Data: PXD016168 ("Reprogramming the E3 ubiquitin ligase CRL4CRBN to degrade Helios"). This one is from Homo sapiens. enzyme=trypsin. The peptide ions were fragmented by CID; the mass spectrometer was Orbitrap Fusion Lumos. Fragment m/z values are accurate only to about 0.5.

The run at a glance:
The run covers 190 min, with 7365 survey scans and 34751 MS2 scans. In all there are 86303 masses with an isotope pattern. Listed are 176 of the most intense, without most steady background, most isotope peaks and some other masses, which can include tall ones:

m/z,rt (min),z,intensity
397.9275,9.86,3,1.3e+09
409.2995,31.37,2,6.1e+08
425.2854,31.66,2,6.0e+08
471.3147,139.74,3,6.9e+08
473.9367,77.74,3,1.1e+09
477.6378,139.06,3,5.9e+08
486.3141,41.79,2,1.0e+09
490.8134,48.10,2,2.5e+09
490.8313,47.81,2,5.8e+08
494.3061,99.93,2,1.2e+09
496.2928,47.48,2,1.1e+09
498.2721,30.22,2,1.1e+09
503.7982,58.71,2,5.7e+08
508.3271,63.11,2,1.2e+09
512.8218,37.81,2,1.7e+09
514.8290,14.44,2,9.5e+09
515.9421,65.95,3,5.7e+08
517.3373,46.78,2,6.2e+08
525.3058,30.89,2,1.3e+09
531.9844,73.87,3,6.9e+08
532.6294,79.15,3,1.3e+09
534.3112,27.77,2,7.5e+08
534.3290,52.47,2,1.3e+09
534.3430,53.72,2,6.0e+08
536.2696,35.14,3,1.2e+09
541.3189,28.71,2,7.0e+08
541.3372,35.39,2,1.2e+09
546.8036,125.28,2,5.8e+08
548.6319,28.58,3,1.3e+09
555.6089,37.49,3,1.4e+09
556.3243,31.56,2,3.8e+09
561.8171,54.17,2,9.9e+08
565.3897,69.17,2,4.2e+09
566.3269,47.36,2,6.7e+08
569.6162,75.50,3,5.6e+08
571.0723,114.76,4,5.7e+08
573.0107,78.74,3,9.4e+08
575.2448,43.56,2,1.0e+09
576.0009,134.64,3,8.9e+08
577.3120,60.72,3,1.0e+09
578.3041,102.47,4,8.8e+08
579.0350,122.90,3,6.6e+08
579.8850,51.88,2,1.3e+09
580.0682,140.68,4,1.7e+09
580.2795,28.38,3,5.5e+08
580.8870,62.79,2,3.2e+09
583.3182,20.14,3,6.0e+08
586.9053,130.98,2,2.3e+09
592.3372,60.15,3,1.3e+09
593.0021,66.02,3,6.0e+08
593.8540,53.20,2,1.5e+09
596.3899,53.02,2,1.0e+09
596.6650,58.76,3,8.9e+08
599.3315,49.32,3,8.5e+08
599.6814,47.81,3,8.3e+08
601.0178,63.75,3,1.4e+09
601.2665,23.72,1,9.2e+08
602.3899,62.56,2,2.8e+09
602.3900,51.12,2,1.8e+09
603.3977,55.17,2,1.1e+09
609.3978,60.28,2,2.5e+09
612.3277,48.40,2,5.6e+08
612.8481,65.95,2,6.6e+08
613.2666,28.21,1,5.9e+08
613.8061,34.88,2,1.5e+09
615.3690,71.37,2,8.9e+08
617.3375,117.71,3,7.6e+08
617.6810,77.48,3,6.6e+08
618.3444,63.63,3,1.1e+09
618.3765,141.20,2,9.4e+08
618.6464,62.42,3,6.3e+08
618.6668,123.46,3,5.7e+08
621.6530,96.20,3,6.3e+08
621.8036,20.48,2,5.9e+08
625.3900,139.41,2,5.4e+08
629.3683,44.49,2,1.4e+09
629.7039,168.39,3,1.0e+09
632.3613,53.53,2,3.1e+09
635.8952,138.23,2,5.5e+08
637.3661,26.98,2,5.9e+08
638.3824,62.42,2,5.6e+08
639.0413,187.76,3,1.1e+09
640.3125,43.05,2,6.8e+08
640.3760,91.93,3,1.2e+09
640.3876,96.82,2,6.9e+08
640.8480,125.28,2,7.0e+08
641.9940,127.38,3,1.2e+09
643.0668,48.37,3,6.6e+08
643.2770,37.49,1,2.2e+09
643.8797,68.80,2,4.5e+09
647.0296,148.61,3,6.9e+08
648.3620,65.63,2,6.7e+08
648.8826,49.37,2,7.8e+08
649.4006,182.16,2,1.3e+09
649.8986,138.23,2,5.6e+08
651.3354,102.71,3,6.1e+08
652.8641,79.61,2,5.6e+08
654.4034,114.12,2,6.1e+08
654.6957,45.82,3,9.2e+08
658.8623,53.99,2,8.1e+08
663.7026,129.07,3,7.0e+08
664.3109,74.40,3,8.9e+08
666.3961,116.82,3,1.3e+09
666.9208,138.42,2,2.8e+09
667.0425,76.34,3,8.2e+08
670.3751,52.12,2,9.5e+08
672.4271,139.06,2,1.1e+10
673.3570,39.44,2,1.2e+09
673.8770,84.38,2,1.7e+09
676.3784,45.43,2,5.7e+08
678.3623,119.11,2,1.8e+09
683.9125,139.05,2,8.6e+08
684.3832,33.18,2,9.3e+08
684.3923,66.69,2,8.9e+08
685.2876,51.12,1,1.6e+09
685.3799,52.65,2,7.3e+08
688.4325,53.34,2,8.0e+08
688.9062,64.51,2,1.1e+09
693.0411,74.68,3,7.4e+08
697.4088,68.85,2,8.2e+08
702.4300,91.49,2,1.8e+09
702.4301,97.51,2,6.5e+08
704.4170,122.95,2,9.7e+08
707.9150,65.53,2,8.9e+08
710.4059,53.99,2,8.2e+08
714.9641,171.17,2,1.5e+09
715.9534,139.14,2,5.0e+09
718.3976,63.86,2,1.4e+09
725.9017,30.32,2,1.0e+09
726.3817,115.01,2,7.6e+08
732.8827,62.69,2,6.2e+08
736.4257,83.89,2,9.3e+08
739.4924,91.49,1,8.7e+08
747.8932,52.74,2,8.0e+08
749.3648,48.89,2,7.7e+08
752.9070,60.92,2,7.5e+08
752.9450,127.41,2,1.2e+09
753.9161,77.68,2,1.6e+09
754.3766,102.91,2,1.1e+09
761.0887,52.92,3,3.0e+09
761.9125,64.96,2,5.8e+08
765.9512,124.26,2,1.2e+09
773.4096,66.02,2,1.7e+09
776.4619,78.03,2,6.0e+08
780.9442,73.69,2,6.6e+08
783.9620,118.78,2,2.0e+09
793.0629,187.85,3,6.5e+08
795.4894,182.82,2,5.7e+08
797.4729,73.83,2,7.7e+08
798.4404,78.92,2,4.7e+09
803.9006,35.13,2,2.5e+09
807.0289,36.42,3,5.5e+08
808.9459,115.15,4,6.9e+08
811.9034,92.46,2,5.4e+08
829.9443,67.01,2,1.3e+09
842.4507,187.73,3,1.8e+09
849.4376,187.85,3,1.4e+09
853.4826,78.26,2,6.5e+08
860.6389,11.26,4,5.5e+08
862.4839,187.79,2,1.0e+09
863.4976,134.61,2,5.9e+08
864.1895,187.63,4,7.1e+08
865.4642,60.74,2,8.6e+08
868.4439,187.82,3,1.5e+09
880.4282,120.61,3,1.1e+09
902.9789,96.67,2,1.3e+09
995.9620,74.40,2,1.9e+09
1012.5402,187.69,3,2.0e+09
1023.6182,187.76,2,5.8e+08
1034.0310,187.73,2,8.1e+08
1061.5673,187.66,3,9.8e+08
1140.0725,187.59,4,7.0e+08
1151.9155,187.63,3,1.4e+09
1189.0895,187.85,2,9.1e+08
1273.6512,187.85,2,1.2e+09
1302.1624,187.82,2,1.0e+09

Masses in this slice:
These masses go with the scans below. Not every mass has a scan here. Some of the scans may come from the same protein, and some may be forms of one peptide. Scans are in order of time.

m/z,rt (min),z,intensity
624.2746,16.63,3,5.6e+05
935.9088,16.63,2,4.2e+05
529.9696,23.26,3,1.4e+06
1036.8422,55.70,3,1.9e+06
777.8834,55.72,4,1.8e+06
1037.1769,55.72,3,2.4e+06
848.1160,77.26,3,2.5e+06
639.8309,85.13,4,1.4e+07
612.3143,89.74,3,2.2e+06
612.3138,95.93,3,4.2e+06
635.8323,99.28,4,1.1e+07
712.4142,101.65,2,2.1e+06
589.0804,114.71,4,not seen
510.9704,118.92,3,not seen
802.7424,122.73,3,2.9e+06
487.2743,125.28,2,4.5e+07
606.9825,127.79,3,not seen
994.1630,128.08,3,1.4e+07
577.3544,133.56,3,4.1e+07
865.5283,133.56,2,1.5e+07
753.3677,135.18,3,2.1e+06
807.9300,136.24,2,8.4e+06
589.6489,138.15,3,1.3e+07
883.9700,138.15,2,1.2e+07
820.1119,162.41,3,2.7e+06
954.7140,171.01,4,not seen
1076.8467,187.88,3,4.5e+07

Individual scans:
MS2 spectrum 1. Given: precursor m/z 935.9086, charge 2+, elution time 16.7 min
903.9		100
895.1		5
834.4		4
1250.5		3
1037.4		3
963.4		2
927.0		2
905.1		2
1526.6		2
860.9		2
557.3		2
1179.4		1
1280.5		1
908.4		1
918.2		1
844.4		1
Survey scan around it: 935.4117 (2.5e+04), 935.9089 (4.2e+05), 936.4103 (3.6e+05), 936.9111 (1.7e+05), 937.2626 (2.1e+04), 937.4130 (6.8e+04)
Ions assigned: y7 834.4; b6 908.4; y8 963.4; b7 1037.4; y11 1250.5; b9 1280.5
Suggested sequence: (+229.16)-DM(+15.99)EASEEGWSQNSR, fairly high, 90%
Source protein: 3'-5' RNA nuclease TATDN2 (TATDN2, Q93075)

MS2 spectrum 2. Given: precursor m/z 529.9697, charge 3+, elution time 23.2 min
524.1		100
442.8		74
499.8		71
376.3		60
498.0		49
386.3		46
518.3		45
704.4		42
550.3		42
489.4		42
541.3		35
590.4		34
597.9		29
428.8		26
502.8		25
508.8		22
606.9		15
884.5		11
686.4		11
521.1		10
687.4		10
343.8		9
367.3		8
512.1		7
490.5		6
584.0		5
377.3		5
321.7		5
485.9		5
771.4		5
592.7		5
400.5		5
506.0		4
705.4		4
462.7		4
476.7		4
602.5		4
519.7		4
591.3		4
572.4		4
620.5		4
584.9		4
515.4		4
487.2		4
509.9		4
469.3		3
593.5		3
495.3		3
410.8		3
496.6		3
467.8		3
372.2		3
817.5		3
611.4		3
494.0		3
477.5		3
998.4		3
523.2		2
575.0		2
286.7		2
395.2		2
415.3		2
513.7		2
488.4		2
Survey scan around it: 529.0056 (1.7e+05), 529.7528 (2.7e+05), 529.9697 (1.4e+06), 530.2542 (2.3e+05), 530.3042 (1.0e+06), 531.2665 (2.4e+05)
Ions assigned: b3++ 321.7; y4-H2O++ 343.8; b1 367.3; y1 376.3; y1 isotope 377.3; b4++ 386.3; b5++ 442.8; y2 489.4; y2 isotope 490.5; b2 495.3; b6++ 499.8; precursor-H2O+++ 524.1; b7-H2O++ 541.3; b7++ 550.3; y3-H2O 572.4; y3 590.4; y3 isotope 591.3; b8-H2O++ 597.9; b8++ 606.9; y8++ 611.4; y4-H2O 686.4; y4 704.4; y4 isotope 705.4; b4 771.4; y5 817.5; b5 884.5; b6 998.4
Suggested sequence: (+229.16)-HQM(+15.99)ELNTLK(+229.16), high, 99%
Source protein: Centrosomal protein of 131 kDa (CEP131, Q9UPN4)

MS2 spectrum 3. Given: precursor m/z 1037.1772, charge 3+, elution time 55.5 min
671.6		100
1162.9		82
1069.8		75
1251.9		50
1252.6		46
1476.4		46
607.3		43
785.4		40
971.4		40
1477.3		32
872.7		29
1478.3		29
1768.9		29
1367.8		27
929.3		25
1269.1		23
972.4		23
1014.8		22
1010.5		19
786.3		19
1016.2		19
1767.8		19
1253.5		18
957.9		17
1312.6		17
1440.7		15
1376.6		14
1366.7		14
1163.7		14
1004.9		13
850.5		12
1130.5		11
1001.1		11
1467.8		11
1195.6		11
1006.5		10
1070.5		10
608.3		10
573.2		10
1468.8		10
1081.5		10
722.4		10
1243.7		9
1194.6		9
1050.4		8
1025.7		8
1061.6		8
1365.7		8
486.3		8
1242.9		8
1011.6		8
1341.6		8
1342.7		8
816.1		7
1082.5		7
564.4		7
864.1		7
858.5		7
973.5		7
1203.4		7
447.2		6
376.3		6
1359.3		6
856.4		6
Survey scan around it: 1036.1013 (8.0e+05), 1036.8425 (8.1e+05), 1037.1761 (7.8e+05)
Ions assigned: y1 376.3; y2 447.2; b2 486.3; b8++ 564.4; b3 573.2; y3 607.3; y3 isotope 608.3; b10++ 671.6; y4 722.4; b5 785.4; b5 isotope 786.3; b13++ 816.1; y5 850.5; b6 856.4; b14++ 872.7; b15++ 929.3; b16++ 957.9; b7 971.4; b7 isotope 972.4; y6 1010.5; y6 isotope 1011.6; b17++ 1014.8; b18++ 1050.4; y17++ 1069.8; y7 1081.5; y7 isotope 1082.5; b19++ 1130.5; y19++ 1162.9; b20++ 1194.6; y8 1195.6; b21++ 1251.9; y9 1252.6; y9 isotope 1253.5; y21++ 1269.1; y22++ 1312.6; b10 1341.6; b10 isotope 1342.7; y10 1365.7; y23++ 1376.6; y14 1767.8
Suggested sequence: (+229.16)-QQSPDADRVDSTTLLGNAC(+57.02)QDC(+57.02)AK(+229.16) via the M+1 peak, medium, 65%; (+229.16)-QQSPDADRVDSTTLLGN(+0.98)AC(+57.02)QDC(+57.02)AK(+229.16), very low, 35%
The 1 Da shift has two readings: isotope or deamidation.
Source protein: Protein FAM118A (FAM118A, Q9NWS6)

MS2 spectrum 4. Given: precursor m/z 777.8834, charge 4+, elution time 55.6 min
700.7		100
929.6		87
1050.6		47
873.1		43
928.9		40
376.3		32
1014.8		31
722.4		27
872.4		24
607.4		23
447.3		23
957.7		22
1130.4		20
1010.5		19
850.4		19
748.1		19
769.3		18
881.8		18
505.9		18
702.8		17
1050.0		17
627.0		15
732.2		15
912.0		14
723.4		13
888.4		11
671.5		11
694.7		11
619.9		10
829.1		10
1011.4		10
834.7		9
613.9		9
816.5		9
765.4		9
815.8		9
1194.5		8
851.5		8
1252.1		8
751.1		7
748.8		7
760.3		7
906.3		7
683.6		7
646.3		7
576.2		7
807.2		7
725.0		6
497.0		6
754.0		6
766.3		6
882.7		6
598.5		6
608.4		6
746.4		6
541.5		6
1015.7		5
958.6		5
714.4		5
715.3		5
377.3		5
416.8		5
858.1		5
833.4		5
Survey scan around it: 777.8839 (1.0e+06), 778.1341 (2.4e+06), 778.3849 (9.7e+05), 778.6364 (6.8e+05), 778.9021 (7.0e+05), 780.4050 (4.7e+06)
Ions assigned: y1 376.3; y1 isotope 377.3; y2 447.3; y6++ 505.9; y7++ 541.5; y8++ 598.5; y3 607.4; y3 isotope 608.4; b9++ 613.9; y9++ 627.0; b10++ 671.5; y10++ 683.6; y4 722.4; y4 isotope 723.4; b12++ 765.4; b13++ 815.8; y5-NH3 833.4; y5 850.4; y5 isotope 851.5; b14++ 872.4; b15++ 928.9; b16++ 957.7; y6 1010.5; y6 isotope 1011.4; b17++ 1014.8; b18++ 1050.0; b19++ 1130.4; b20++ 1194.5
Suggested sequence: (+229.16)-QQSPDADRVDSTTLLGNAC(+57.02)QDC(+57.02)AK(+229.16), high, 99%
Source protein: Protein FAM118A (FAM118A, Q9NWS6)

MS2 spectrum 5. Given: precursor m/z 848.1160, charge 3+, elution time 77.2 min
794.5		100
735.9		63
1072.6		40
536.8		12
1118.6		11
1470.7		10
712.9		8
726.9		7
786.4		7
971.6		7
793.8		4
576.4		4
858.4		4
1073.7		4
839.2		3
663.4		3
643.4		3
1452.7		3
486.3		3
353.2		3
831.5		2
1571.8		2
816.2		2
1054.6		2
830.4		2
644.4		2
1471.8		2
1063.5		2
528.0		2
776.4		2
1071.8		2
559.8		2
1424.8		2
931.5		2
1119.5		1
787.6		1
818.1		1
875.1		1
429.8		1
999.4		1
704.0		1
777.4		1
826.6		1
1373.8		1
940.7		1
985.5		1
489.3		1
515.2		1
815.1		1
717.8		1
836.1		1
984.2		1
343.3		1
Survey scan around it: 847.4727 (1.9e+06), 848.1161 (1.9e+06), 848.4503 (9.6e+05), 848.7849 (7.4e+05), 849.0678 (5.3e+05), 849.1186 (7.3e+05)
Ions assigned: b7++ 486.3; b8++ 536.8; y5 576.4; b4 643.4; y6 663.4; b12++ 712.9; y15-H2O++ 726.9; y15++ 735.9; y16++ 786.4; b6 858.4; b7 971.6; b8 1072.6; b8 isotope 1073.7; y11 1118.6; y11 isotope 1119.5; b12 1424.8; y15-H2O 1452.7; y15 1470.7; y15 isotope 1471.8; y16 1571.8
Suggested sequence: (+229.16)-IATQSQITPPGTPSSALSSGEQR, high, 99%
Source protein: Spindle and centriole-associated protein 1 (SPICE1, Q8N0Z3)

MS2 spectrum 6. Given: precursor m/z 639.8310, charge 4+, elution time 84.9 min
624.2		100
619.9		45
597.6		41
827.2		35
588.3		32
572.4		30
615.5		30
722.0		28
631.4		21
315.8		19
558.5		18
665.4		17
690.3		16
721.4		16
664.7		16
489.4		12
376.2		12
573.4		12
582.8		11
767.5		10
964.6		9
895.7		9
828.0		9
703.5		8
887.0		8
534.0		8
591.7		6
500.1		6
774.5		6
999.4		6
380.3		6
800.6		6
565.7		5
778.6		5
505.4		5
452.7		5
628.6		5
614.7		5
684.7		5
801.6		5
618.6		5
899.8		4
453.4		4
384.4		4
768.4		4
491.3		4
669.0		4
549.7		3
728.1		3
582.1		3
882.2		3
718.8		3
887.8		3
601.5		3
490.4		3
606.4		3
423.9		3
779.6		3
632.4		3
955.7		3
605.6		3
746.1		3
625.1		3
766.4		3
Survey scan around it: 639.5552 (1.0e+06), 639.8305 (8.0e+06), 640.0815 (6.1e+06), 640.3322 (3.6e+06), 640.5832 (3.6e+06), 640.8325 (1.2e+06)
Ions assigned: b3++ 315.8; y1 376.2; y2 489.4; y2 isotope 490.4; y7++ 558.5; b13+++ 597.6; y9++ or b9++ 664.7; b15+++ 690.3; b10++ 721.4; y10++ 746.1; y4 767.5; y4 isotope 768.4; y11++ 774.5; b12++ 827.2; b13++ 895.7
Suggested sequence: (+229.16)-REDESYGYVLPNHMM(+15.99)LK(+229.16), low, 55%; (+229.16)-REDESYGYVLPNHM(+15.99)MLK(+229.16), low, 40%
These differ only in where the modification sits.
Source protein: Exosome complex component 10 (EXOSC10, Q01780)

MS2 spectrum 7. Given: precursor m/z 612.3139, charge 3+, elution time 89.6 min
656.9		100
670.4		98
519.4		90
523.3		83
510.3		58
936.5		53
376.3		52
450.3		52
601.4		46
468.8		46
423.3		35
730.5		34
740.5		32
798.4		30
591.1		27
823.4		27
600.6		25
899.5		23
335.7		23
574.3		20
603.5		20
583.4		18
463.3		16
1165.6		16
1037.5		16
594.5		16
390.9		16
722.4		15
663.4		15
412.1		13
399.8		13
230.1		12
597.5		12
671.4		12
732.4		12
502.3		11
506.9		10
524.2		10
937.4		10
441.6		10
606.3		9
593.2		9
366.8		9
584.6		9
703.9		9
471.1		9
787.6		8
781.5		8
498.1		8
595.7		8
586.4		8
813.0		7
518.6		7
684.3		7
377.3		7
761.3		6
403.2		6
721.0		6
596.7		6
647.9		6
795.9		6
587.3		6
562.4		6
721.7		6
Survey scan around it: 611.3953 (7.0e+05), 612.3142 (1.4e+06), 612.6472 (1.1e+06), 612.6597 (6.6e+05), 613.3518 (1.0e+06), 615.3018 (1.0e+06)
Ions assigned: y3++ 335.7; y1 376.3; y1 isotope 377.3; y4++ 399.8; b6-H2O++ 403.2; b6++ 412.1; y5++ 450.3; b7++ 468.8; y6++ 506.9; b8-H2O++ 510.3; b8++ 519.4; y2 523.3; y2 isotope 524.2; b9-H2O++ 574.3; b9++ 583.4; precursor-H2O+++ 606.3; b10-H2O++ 647.9; b10++ 656.9; b5 663.4; y3 670.4; y3 isotope 671.4; b11++ 730.5; y4 798.4; b6 823.4; y5 899.5; b7 936.5; b7 isotope 937.4; b8 1037.5; b9 1165.6
Suggested sequence: (+229.16)-SAGSMC(+57.02)ITQFM(+15.99)K(+229.16), high, 99%
Source protein: Chromatin assembly factor 1 subunit A (CHAF1A, Q13111)

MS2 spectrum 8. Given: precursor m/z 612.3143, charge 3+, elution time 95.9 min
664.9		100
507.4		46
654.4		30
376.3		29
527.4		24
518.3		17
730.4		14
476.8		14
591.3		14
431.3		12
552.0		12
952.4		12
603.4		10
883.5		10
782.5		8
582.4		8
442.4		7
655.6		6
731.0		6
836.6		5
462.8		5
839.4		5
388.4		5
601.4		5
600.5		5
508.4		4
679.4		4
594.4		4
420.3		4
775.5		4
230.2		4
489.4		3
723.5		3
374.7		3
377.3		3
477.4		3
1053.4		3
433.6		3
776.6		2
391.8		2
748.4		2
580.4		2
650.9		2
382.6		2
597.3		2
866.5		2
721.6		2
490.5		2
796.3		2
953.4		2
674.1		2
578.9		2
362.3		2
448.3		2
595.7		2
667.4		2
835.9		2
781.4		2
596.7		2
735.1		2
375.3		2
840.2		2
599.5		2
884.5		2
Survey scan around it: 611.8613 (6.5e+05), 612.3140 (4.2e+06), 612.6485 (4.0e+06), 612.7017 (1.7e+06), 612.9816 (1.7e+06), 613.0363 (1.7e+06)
Ions assigned: y1 376.3; y1 isotope 377.3; b2 388.4; y4++ 391.8; b6++ 420.3; y5++ 442.4; b7++ 476.8; y2-H2O 489.4; y2 507.4; y2 isotope 508.4; b8-H2O++ 518.3; b8++ 527.4; b9-H2O++ 582.4; b9++ 591.3; y3 654.4; y3 isotope 655.6; b10++ 664.9; b5 679.4; b11++ 730.4; y4 782.5; b6 839.4; b6 isotope 840.2; y5-NH3 866.5; y5 883.5; y5 isotope 884.5; b7 952.4; b7 isotope 953.4; b8 1053.4
Suggested sequence: (+229.16)-SAGSM(+15.99)C(+57.02)ITQFMK(+229.16), high, 99%
Source protein: Chromatin assembly factor 1 subunit A (CHAF1A, Q13111)

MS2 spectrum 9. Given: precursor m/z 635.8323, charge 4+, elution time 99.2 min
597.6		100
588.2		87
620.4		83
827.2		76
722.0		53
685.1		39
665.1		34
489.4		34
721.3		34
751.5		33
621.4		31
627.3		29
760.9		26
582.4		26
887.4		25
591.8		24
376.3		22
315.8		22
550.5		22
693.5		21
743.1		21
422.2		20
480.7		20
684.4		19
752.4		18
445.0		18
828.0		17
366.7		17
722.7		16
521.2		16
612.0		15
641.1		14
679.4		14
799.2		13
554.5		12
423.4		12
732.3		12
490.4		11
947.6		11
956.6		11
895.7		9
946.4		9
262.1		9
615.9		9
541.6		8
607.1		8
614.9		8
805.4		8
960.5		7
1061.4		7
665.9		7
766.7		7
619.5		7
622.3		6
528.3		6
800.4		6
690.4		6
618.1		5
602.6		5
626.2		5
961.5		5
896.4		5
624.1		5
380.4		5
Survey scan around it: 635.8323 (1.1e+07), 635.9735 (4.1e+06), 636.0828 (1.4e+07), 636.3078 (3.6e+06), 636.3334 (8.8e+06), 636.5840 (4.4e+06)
Ions assigned: b3++ 315.8; y1 376.3; b4++ 380.4; y5++ 445.0; y2 489.4; y2 isotope 490.4; y7++ 550.5; b13+++ 597.6; y8++ 607.1; y3 620.4; y3 isotope 621.4; b14+++ 641.1; b9++ 665.1; b15+++ 685.1; b10++ 721.3; y4 751.5; y4 isotope 752.4; b11-H2O++ 760.9; y11++ 766.7; b12++ 827.2; b13++ 895.7
Suggested sequence: (+229.16)-REDESYGYVLPNHMMLK(+229.16), high, 99%
Source protein: Exosome complex component 10 (EXOSC10, Q01780)

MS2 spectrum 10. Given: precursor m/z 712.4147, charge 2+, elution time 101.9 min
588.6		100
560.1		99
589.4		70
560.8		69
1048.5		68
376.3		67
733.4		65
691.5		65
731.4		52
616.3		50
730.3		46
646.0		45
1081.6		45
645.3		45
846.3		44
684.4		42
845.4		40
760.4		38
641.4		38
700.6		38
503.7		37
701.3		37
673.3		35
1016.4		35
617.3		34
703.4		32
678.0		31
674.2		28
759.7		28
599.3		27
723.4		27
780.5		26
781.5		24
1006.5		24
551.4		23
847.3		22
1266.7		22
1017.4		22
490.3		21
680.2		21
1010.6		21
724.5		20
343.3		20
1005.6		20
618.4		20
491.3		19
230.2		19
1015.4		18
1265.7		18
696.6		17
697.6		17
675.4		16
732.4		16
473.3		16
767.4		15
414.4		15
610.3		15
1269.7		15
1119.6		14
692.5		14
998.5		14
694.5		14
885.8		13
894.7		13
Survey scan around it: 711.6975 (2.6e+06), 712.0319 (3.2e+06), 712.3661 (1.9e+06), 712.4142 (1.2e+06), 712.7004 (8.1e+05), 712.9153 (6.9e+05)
Ions assigned: b1 343.3; y1 376.3; b2 414.4; y2-H2O 473.3; y2 491.3; b4 618.4; y4 691.5; y4 isotope 692.5; precursor-H2O++ 703.4; b5 733.4; y7 1010.6; b8 1048.5; y8 1081.6
Suggested sequence: (+229.16)-IAGFDSIDK(+229.16), high, 99%
Source protein: Mediator of RNA polymerase II transcription subunit 12-like protein (MED12L, Q86YW9)

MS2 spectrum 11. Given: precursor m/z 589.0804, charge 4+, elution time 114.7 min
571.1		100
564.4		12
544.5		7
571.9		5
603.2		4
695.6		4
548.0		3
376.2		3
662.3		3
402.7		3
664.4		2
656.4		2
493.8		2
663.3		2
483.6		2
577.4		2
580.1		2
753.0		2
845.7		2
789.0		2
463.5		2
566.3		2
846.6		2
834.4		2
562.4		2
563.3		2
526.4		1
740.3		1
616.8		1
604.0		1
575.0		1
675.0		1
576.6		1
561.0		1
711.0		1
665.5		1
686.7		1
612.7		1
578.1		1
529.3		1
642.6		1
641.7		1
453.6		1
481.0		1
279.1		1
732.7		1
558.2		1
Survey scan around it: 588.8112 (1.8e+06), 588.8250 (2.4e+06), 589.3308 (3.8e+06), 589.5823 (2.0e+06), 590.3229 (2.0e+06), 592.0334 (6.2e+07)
Ions assigned: -
Suggested sequence: no reliable match

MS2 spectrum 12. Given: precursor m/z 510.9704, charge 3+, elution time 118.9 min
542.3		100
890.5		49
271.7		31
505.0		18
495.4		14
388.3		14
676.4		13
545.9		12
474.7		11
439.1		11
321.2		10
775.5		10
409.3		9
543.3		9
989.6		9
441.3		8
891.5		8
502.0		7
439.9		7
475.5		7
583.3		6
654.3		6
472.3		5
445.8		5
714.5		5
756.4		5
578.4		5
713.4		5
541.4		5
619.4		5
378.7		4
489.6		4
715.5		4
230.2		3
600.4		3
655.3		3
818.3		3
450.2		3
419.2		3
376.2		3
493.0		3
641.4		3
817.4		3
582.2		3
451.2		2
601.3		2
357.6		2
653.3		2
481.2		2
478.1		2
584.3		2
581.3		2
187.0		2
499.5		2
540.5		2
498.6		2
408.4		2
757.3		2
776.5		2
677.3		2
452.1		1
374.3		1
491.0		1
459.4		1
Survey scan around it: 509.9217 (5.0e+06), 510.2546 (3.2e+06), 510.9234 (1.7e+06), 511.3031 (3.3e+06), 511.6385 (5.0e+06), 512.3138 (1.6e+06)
Ions assigned: -
Suggested sequence: none found

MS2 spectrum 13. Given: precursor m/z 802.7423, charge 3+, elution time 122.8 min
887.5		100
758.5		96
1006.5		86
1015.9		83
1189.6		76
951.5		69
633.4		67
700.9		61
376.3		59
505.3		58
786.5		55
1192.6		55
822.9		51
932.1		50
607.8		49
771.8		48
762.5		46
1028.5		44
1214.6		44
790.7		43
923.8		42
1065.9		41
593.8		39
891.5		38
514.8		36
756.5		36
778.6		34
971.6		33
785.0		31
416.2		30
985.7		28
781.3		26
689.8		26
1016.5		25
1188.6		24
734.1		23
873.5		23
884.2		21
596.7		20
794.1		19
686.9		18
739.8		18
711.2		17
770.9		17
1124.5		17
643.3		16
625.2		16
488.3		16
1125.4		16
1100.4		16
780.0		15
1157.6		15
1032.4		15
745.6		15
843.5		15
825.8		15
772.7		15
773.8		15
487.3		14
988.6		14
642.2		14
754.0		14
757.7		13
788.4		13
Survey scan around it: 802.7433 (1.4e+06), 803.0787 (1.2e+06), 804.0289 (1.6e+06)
Ions assigned: y1 376.3; y2-H2O 487.3; y2-NH3 488.3; y2 505.3; b7++ 514.8; y7++ 596.7; b8++ 607.8; y3 633.4; b3 643.3; y8++ 689.8; b9++ 700.9; b4 756.5; b4 isotope 757.7; b10++ 758.5; y4 762.5; b11++ 822.9; y11++ 825.8; b5 843.5; y12-H2O++ or y5-H2O 873.5; b12++ 887.5; y5 891.5; b13++ 951.5; b6 971.6; y6-H2O 988.6; y6 1006.5; b14++ 1015.9; b7 1028.5; y7 1192.6; b8 1214.6
Suggested sequence: (+229.16)-HYLLSQGWWDEEQEK(+229.16), high, 99%
Source protein: 2-oxoisovalerate dehydrogenase subunit alpha, mitochondrial (BCKDHA, P12694)

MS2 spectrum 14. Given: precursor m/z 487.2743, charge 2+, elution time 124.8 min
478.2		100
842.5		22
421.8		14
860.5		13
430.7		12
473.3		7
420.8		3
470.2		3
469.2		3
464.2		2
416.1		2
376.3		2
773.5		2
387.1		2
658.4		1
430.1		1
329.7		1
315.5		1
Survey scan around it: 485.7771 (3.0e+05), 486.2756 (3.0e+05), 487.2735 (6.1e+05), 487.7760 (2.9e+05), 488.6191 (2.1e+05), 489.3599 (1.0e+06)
Ions assigned: -
Suggested sequence: not identified

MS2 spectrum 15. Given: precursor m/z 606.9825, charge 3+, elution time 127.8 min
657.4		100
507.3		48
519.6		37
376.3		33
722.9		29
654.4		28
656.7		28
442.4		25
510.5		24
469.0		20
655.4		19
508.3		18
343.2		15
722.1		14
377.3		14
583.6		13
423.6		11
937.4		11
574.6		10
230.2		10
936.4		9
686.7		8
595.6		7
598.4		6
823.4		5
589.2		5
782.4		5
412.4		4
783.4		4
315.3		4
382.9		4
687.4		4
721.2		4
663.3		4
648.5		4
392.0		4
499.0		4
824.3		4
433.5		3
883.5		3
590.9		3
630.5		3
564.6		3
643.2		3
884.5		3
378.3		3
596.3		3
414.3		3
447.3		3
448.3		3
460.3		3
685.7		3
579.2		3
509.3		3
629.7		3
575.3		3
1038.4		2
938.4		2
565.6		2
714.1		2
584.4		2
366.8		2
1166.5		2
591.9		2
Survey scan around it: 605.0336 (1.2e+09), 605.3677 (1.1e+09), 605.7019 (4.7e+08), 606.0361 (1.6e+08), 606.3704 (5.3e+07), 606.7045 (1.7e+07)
Relative to scan 7, the neutral mass is about 15.99 Da lighter. Recurring here: scan 7's b5, b6, b7, b7++, b8++, b9++, b10++ and y1. Shifted by that mass, divided by the ion's charge: that scan's b11++ to 722.1, y2 to 507.3, y3 to 654.4, y4 to 782.4, y5 to 883.5.
Ions assigned: y1 376.3; y5++ 442.4; b7++ 469.0; y6++ 499.0; y2 507.3; y2 isotope 508.3; b8-H2O++ 510.5; b8++ 519.6; b9-H2O++ 574.6; b9++ 583.6; y3 654.4; b10++ 656.7; b5 663.3; b11++ 722.1; y4 782.4; b6 823.4; b6 isotope 824.3; y5 883.5; b7 936.4
Suggested sequence: (+229.16)-SAGSMC(+57.02)ITQFMK(+229.16), high, 99%
Source protein: Chromatin assembly factor 1 subunit A (CHAF1A, Q13111)

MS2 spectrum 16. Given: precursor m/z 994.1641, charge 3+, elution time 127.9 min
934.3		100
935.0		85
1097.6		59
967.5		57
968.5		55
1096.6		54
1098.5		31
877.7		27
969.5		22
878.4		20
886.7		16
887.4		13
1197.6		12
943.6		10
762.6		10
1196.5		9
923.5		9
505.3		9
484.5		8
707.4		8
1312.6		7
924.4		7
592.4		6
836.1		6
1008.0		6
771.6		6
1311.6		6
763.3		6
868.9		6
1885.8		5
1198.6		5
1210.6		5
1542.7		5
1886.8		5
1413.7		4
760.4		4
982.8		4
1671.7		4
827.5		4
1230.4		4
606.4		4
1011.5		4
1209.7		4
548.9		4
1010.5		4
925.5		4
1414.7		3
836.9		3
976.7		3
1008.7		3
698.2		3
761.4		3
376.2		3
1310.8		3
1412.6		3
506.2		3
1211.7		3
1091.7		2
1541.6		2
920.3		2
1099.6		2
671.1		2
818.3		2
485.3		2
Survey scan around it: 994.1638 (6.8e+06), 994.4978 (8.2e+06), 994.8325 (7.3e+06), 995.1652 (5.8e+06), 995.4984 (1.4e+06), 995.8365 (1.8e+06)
Ions assigned: y1 376.2; y6++ 484.5; b2 or y2 505.3; y7++ 548.9; b3 592.4; y3 606.4; y4 707.4; b5 760.4; b12-H2O++ 762.6; b12++ 771.6; b14-H2O++ 877.7; b14++ 886.7; b6 923.5; b15-H2O++ 934.3; y6 967.5; b7 1010.5; y7 1096.6; b8 1097.6; b8 isotope 1098.5; b9 1196.5; y8 1209.7; y9 1310.8; b10 1311.6; b11 1412.6; b12 1541.6
Suggested sequence: (+229.16)-FQSPAYSSVDTEETIEPYTTEK(+229.16), high, 99%
Source protein: Protein arginine N-methyltransferase 9 (PRMT9, Q6P2P2)

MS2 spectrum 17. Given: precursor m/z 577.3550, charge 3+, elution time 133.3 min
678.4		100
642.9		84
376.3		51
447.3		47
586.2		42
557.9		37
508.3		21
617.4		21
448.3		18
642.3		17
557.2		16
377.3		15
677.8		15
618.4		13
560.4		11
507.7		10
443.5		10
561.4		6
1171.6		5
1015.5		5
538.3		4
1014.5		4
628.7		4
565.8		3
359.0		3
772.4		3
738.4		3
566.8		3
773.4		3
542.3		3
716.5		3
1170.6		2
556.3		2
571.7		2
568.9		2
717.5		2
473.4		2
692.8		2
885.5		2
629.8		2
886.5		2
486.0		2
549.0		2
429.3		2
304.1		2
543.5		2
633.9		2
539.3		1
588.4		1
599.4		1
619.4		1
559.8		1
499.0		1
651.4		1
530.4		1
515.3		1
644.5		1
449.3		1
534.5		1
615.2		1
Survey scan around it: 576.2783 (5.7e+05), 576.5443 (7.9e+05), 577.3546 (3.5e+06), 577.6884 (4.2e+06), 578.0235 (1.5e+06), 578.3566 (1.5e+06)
Ions assigned: y5++ 359.0; y1 376.3; y1 isotope 377.3; b6++ 443.5; y2 447.3; y2 isotope 448.3; b7++ 507.7; y3-H2O 542.3; b8++ 557.2; y3 560.4; b9++ 586.2; y4 617.4; b10++ 642.3; b11++ 677.8; y5 716.5; b5 772.4; b6 885.5; b7 1014.5; b9 1170.6
Suggested sequence: (+229.16)-TLAEQLEVGIAK(+229.16), high, 99%
Source protein: Protein unc-13 homolog D (UNC13D, Q70J99)

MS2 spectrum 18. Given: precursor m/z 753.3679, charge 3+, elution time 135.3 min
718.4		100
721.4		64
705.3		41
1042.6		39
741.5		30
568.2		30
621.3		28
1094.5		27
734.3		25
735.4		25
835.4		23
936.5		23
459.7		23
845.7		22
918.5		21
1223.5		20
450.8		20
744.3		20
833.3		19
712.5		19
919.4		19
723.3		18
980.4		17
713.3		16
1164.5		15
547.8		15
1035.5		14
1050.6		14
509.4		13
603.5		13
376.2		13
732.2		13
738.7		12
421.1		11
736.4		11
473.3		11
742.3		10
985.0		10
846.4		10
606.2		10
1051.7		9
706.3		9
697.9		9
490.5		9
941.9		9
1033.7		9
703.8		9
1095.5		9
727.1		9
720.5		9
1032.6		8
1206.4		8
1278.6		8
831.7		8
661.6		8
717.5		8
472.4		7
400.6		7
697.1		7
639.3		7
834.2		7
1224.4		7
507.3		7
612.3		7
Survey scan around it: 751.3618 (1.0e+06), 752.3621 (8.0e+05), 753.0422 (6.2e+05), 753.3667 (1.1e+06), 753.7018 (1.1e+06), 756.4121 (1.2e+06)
Ions assigned: y3 421.1; b2 507.3; y8++ 547.8; y4 568.2; y9++ 612.3; b3 621.3; y10++ 661.6; y5 705.3; y5 isotope 706.3; y11++ 712.5; b4 734.3; y6 833.3; y6 isotope 834.2; b5 835.4; b12++ 846.4; b6-H2O 918.5; b6 936.5; y7 980.4; b14++ 985.0; b7 1035.5; b15++ 1042.6; y8 1094.5; y8 isotope 1095.5; b8 1164.5; y9-NH3 1206.4; y9 1223.5; y9 isotope 1224.4; b9 1278.6
Suggested sequence: (+229.16)-NYNITTVENFQHFMDR, high, 99%
Source protein: Ubiquitin-like modifier-activating enzyme 5 (UBA5, Q9GZZ9)

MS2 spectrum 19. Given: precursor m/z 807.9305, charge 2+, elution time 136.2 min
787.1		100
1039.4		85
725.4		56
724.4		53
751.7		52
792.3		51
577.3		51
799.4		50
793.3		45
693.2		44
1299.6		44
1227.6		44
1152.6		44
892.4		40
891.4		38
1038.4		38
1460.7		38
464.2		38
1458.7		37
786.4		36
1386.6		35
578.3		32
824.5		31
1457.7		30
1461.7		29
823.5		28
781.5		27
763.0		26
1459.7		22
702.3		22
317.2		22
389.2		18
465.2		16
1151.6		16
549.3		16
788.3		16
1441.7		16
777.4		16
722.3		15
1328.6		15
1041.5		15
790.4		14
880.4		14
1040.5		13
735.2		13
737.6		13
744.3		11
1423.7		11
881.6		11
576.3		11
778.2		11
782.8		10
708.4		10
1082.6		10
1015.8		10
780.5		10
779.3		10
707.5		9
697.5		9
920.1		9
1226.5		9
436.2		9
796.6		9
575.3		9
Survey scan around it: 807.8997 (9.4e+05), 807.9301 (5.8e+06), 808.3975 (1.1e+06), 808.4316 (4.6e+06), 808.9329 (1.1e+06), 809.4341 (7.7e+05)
Ions assigned: b1 317.2; y3 389.2; a2 436.2; b2 464.2; a3 549.3; y5 575.3; y10++ 576.3; b3 577.3; b4 724.4; y6 735.2; y7 792.3; b5 823.5; b6 880.4; y8 891.4; y9 1038.4; b7 1040.5; y10 1151.6; b9 1226.5
Suggested sequence: (+229.16)-SFLFVGC(+57.02)GETLR, high, 99%
Source protein: Protein FAM118A (FAM118A, Q9NWS6)

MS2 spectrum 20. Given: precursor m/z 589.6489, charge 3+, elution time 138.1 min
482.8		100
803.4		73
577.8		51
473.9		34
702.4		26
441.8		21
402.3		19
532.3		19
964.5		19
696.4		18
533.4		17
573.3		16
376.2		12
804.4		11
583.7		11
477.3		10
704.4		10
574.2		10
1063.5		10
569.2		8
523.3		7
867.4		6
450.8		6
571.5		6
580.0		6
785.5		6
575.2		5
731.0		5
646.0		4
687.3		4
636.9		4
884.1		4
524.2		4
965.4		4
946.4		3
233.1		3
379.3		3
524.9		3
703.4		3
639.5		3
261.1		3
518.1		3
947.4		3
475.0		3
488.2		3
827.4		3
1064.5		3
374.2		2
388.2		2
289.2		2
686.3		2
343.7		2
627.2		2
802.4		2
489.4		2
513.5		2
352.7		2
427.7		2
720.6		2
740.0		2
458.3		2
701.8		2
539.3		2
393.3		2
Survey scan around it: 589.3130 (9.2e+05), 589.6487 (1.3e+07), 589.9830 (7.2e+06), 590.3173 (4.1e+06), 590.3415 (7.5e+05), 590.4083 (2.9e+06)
Ions assigned: y2 289.2; y3 376.2; b5++ 402.3; b6-H2O++ 441.8; b6++ 450.8; b2 458.3; y8-H2O++ 473.9; y4 477.3; y8++ 482.8; b7-H2O++ 523.3; b7++ 532.3; b3 571.5; y5-H2O 573.3; b8-H2O++ 580.0; precursor-H2O+++ 583.7; b9-H2O++ 636.9; b9++ 646.0; b10++ 696.4; b4 702.4; b4 isotope 703.4; y6 704.4; b11-H2O++ 731.0; b5-H2O 785.5; b5 803.4; b5 isotope 804.4; y7 867.4; y8 964.5; y8 isotope 965.4; b7 1063.5; b7 isotope 1064.5
Suggested sequence: (+229.16)-LDLMTPYLNTSNR, high, 99%
Source protein: Protein arginine N-methyltransferase 9 (PRMT9, Q6P2P2)

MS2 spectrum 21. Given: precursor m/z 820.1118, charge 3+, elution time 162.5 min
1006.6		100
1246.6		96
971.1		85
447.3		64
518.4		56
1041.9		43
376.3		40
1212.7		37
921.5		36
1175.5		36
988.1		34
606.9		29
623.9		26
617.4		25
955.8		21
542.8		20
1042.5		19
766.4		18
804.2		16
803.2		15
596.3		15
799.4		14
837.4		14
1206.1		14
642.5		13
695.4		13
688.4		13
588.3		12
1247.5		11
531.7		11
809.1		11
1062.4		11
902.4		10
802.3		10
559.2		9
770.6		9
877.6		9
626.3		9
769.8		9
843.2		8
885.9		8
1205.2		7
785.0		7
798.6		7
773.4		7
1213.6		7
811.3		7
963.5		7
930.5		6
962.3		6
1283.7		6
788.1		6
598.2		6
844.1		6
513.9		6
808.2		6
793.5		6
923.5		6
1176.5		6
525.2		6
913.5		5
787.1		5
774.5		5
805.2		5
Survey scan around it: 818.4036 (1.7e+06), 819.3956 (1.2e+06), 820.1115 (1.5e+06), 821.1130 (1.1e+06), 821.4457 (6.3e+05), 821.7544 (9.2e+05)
Ions assigned: y1 376.3; y2 447.3; y3 518.4; b7++ 531.7; b8++ 588.3; y10++ 606.9; y4 617.4; b9++ 623.9; b4 626.3; y11++ 642.5; y5 688.4; b5 773.4; y6-H2O 799.4; b14++ 885.9; b6 902.4; b15++ 921.5; y7 930.5; b16++ 971.1; b17++ 1006.6; b18++ 1041.9; b7 1062.4; b8 1175.5; b8 isotope 1176.5; y10 1212.7; y10 isotope 1213.6; b9 1246.6; b9 isotope 1247.5; y11 1283.7
Suggested sequence: (+229.16)-NPNAFEC(+57.02)IAPANIEAVAAK(+229.16), high, 99%
Source protein: Caspase recruitment domain-containing protein 11 (CARD11, Q9BXL7)

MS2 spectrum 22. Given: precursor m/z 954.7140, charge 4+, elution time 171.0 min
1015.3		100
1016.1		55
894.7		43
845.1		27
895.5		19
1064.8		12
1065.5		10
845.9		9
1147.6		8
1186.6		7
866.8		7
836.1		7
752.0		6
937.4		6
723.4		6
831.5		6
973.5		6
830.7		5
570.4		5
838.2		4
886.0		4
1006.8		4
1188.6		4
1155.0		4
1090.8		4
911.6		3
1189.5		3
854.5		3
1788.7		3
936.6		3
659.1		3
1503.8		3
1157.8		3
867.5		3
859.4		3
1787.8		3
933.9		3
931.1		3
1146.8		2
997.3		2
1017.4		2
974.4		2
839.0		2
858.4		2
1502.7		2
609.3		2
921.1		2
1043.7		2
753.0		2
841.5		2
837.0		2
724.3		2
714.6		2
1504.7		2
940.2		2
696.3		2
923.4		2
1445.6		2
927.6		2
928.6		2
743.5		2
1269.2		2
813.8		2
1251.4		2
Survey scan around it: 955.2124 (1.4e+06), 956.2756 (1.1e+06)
Ions assigned: y5 609.3; y6 696.3; b6-NH3 841.5; b13++ 845.1; b6 858.4; y17++ 866.8; b14++ 894.7; b7 973.5; b7 isotope 974.4; y20++ 1015.3; y21++ 1064.8; y22++ 1157.8; b9 1188.6; b9 isotope 1189.5; b11 1445.6; y14-NH3 1503.8; y14-NH3 isotope 1504.7; b14 1787.8; b14 isotope 1788.7
Suggested sequence: (+229.16)-SGQDQLDSQQEGWVPEAGPGPLELGSEVSTSVM(+15.99)R, fairly high, 90%
Source protein: Centrosomal protein of 131 kDa (CEP131, Q9UPN4)

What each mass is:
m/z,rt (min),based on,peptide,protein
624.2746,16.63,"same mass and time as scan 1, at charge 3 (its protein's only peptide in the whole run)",(+229.16)-DM(+15.99)EASEEGWSQNSR,TATDN2 (rests on one peptide)
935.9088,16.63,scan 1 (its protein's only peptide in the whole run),(+229.16)-DM(+15.99)EASEEGWSQNSR,TATDN2 (rests on one peptide)
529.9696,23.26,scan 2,(+229.16)-HQM(+15.99)ELNTLK(+229.16),CEP131
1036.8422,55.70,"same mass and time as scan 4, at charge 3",(+229.16)-QQSPDADRVDSTTLLGNAC(+57.02)QDC(+57.02)AK(+229.16),FAM118A
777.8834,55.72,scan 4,(+229.16)-QQSPDADRVDSTTLLGNAC(+57.02)QDC(+57.02)AK(+229.16),FAM118A
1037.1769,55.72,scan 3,(+229.16)-QQSPDADRVDSTTLLGNAC(+57.02)QDC(+57.02)AK(+229.16) via the M+1 peak (uncertain),FAM118A
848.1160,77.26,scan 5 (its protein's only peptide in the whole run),(+229.16)-IATQSQITPPGTPSSALSSGEQR,SPICE1 (rests on one peptide)
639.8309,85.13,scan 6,(+229.16)-REDESYGYVLPNHMM(+15.99)LK(+229.16) (site uncertain),EXOSC10
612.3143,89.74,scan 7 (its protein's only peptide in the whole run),(+229.16)-SAGSMC(+57.02)ITQFM(+15.99)K(+229.16),CHAF1A (rests on one peptide)
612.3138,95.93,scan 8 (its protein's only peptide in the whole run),(+229.16)-SAGSM(+15.99)C(+57.02)ITQFMK(+229.16),CHAF1A (rests on one peptide)
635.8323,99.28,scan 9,(+229.16)-REDESYGYVLPNHMMLK(+229.16),EXOSC10
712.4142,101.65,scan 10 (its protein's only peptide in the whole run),(+229.16)-IAGFDSIDK(+229.16),MED12L (rests on one peptide)
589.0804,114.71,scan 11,unassigned,-
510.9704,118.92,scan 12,unassigned,-
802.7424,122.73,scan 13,(+229.16)-HYLLSQGWWDEEQEK(+229.16),BCKDHA
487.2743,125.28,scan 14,unassigned,-
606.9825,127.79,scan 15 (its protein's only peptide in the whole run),(+229.16)-SAGSMC(+57.02)ITQFMK(+229.16),CHAF1A (rests on one peptide)
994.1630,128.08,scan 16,(+229.16)-FQSPAYSSVDTEETIEPYTTEK(+229.16),PRMT9
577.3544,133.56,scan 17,(+229.16)-TLAEQLEVGIAK(+229.16),UNC13D
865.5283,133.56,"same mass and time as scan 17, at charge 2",(+229.16)-TLAEQLEVGIAK(+229.16),UNC13D
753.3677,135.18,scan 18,(+229.16)-NYNITTVENFQHFMDR,UBA5
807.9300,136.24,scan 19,(+229.16)-SFLFVGC(+57.02)GETLR,FAM118A
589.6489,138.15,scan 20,(+229.16)-LDLMTPYLNTSNR,PRMT9
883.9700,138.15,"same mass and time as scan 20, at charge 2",(+229.16)-LDLMTPYLNTSNR,PRMT9
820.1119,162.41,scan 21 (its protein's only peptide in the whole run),(+229.16)-NPNAFEC(+57.02)IAPANIEAVAAK(+229.16),CARD11 (rests on one peptide)
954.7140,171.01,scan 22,(+229.16)-SGQDQLDSQQEGWVPEAGPGPLELGSEVSTSVM(+15.99)R,CEP131
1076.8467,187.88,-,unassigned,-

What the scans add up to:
- Scans 2 and 22: 2 peptides of Centrosomal protein of 131 kDa (CEP131, Q9UPN4). These scans cover residues 542-575 and 851-859 of its 1083 residues.
- Scans 3, 4 and 19: 2 peptides of Protein FAM118A (FAM118A, Q9NWS6). These scans cover residues 228-239 and 309-332 of its 357 residues.
- Scans 16 and 20: 2 peptides of Protein arginine N-methyltransferase 9 (PRMT9, Q6P2P2). These scans cover residues 335-356 and 759-771 of its 845 residues.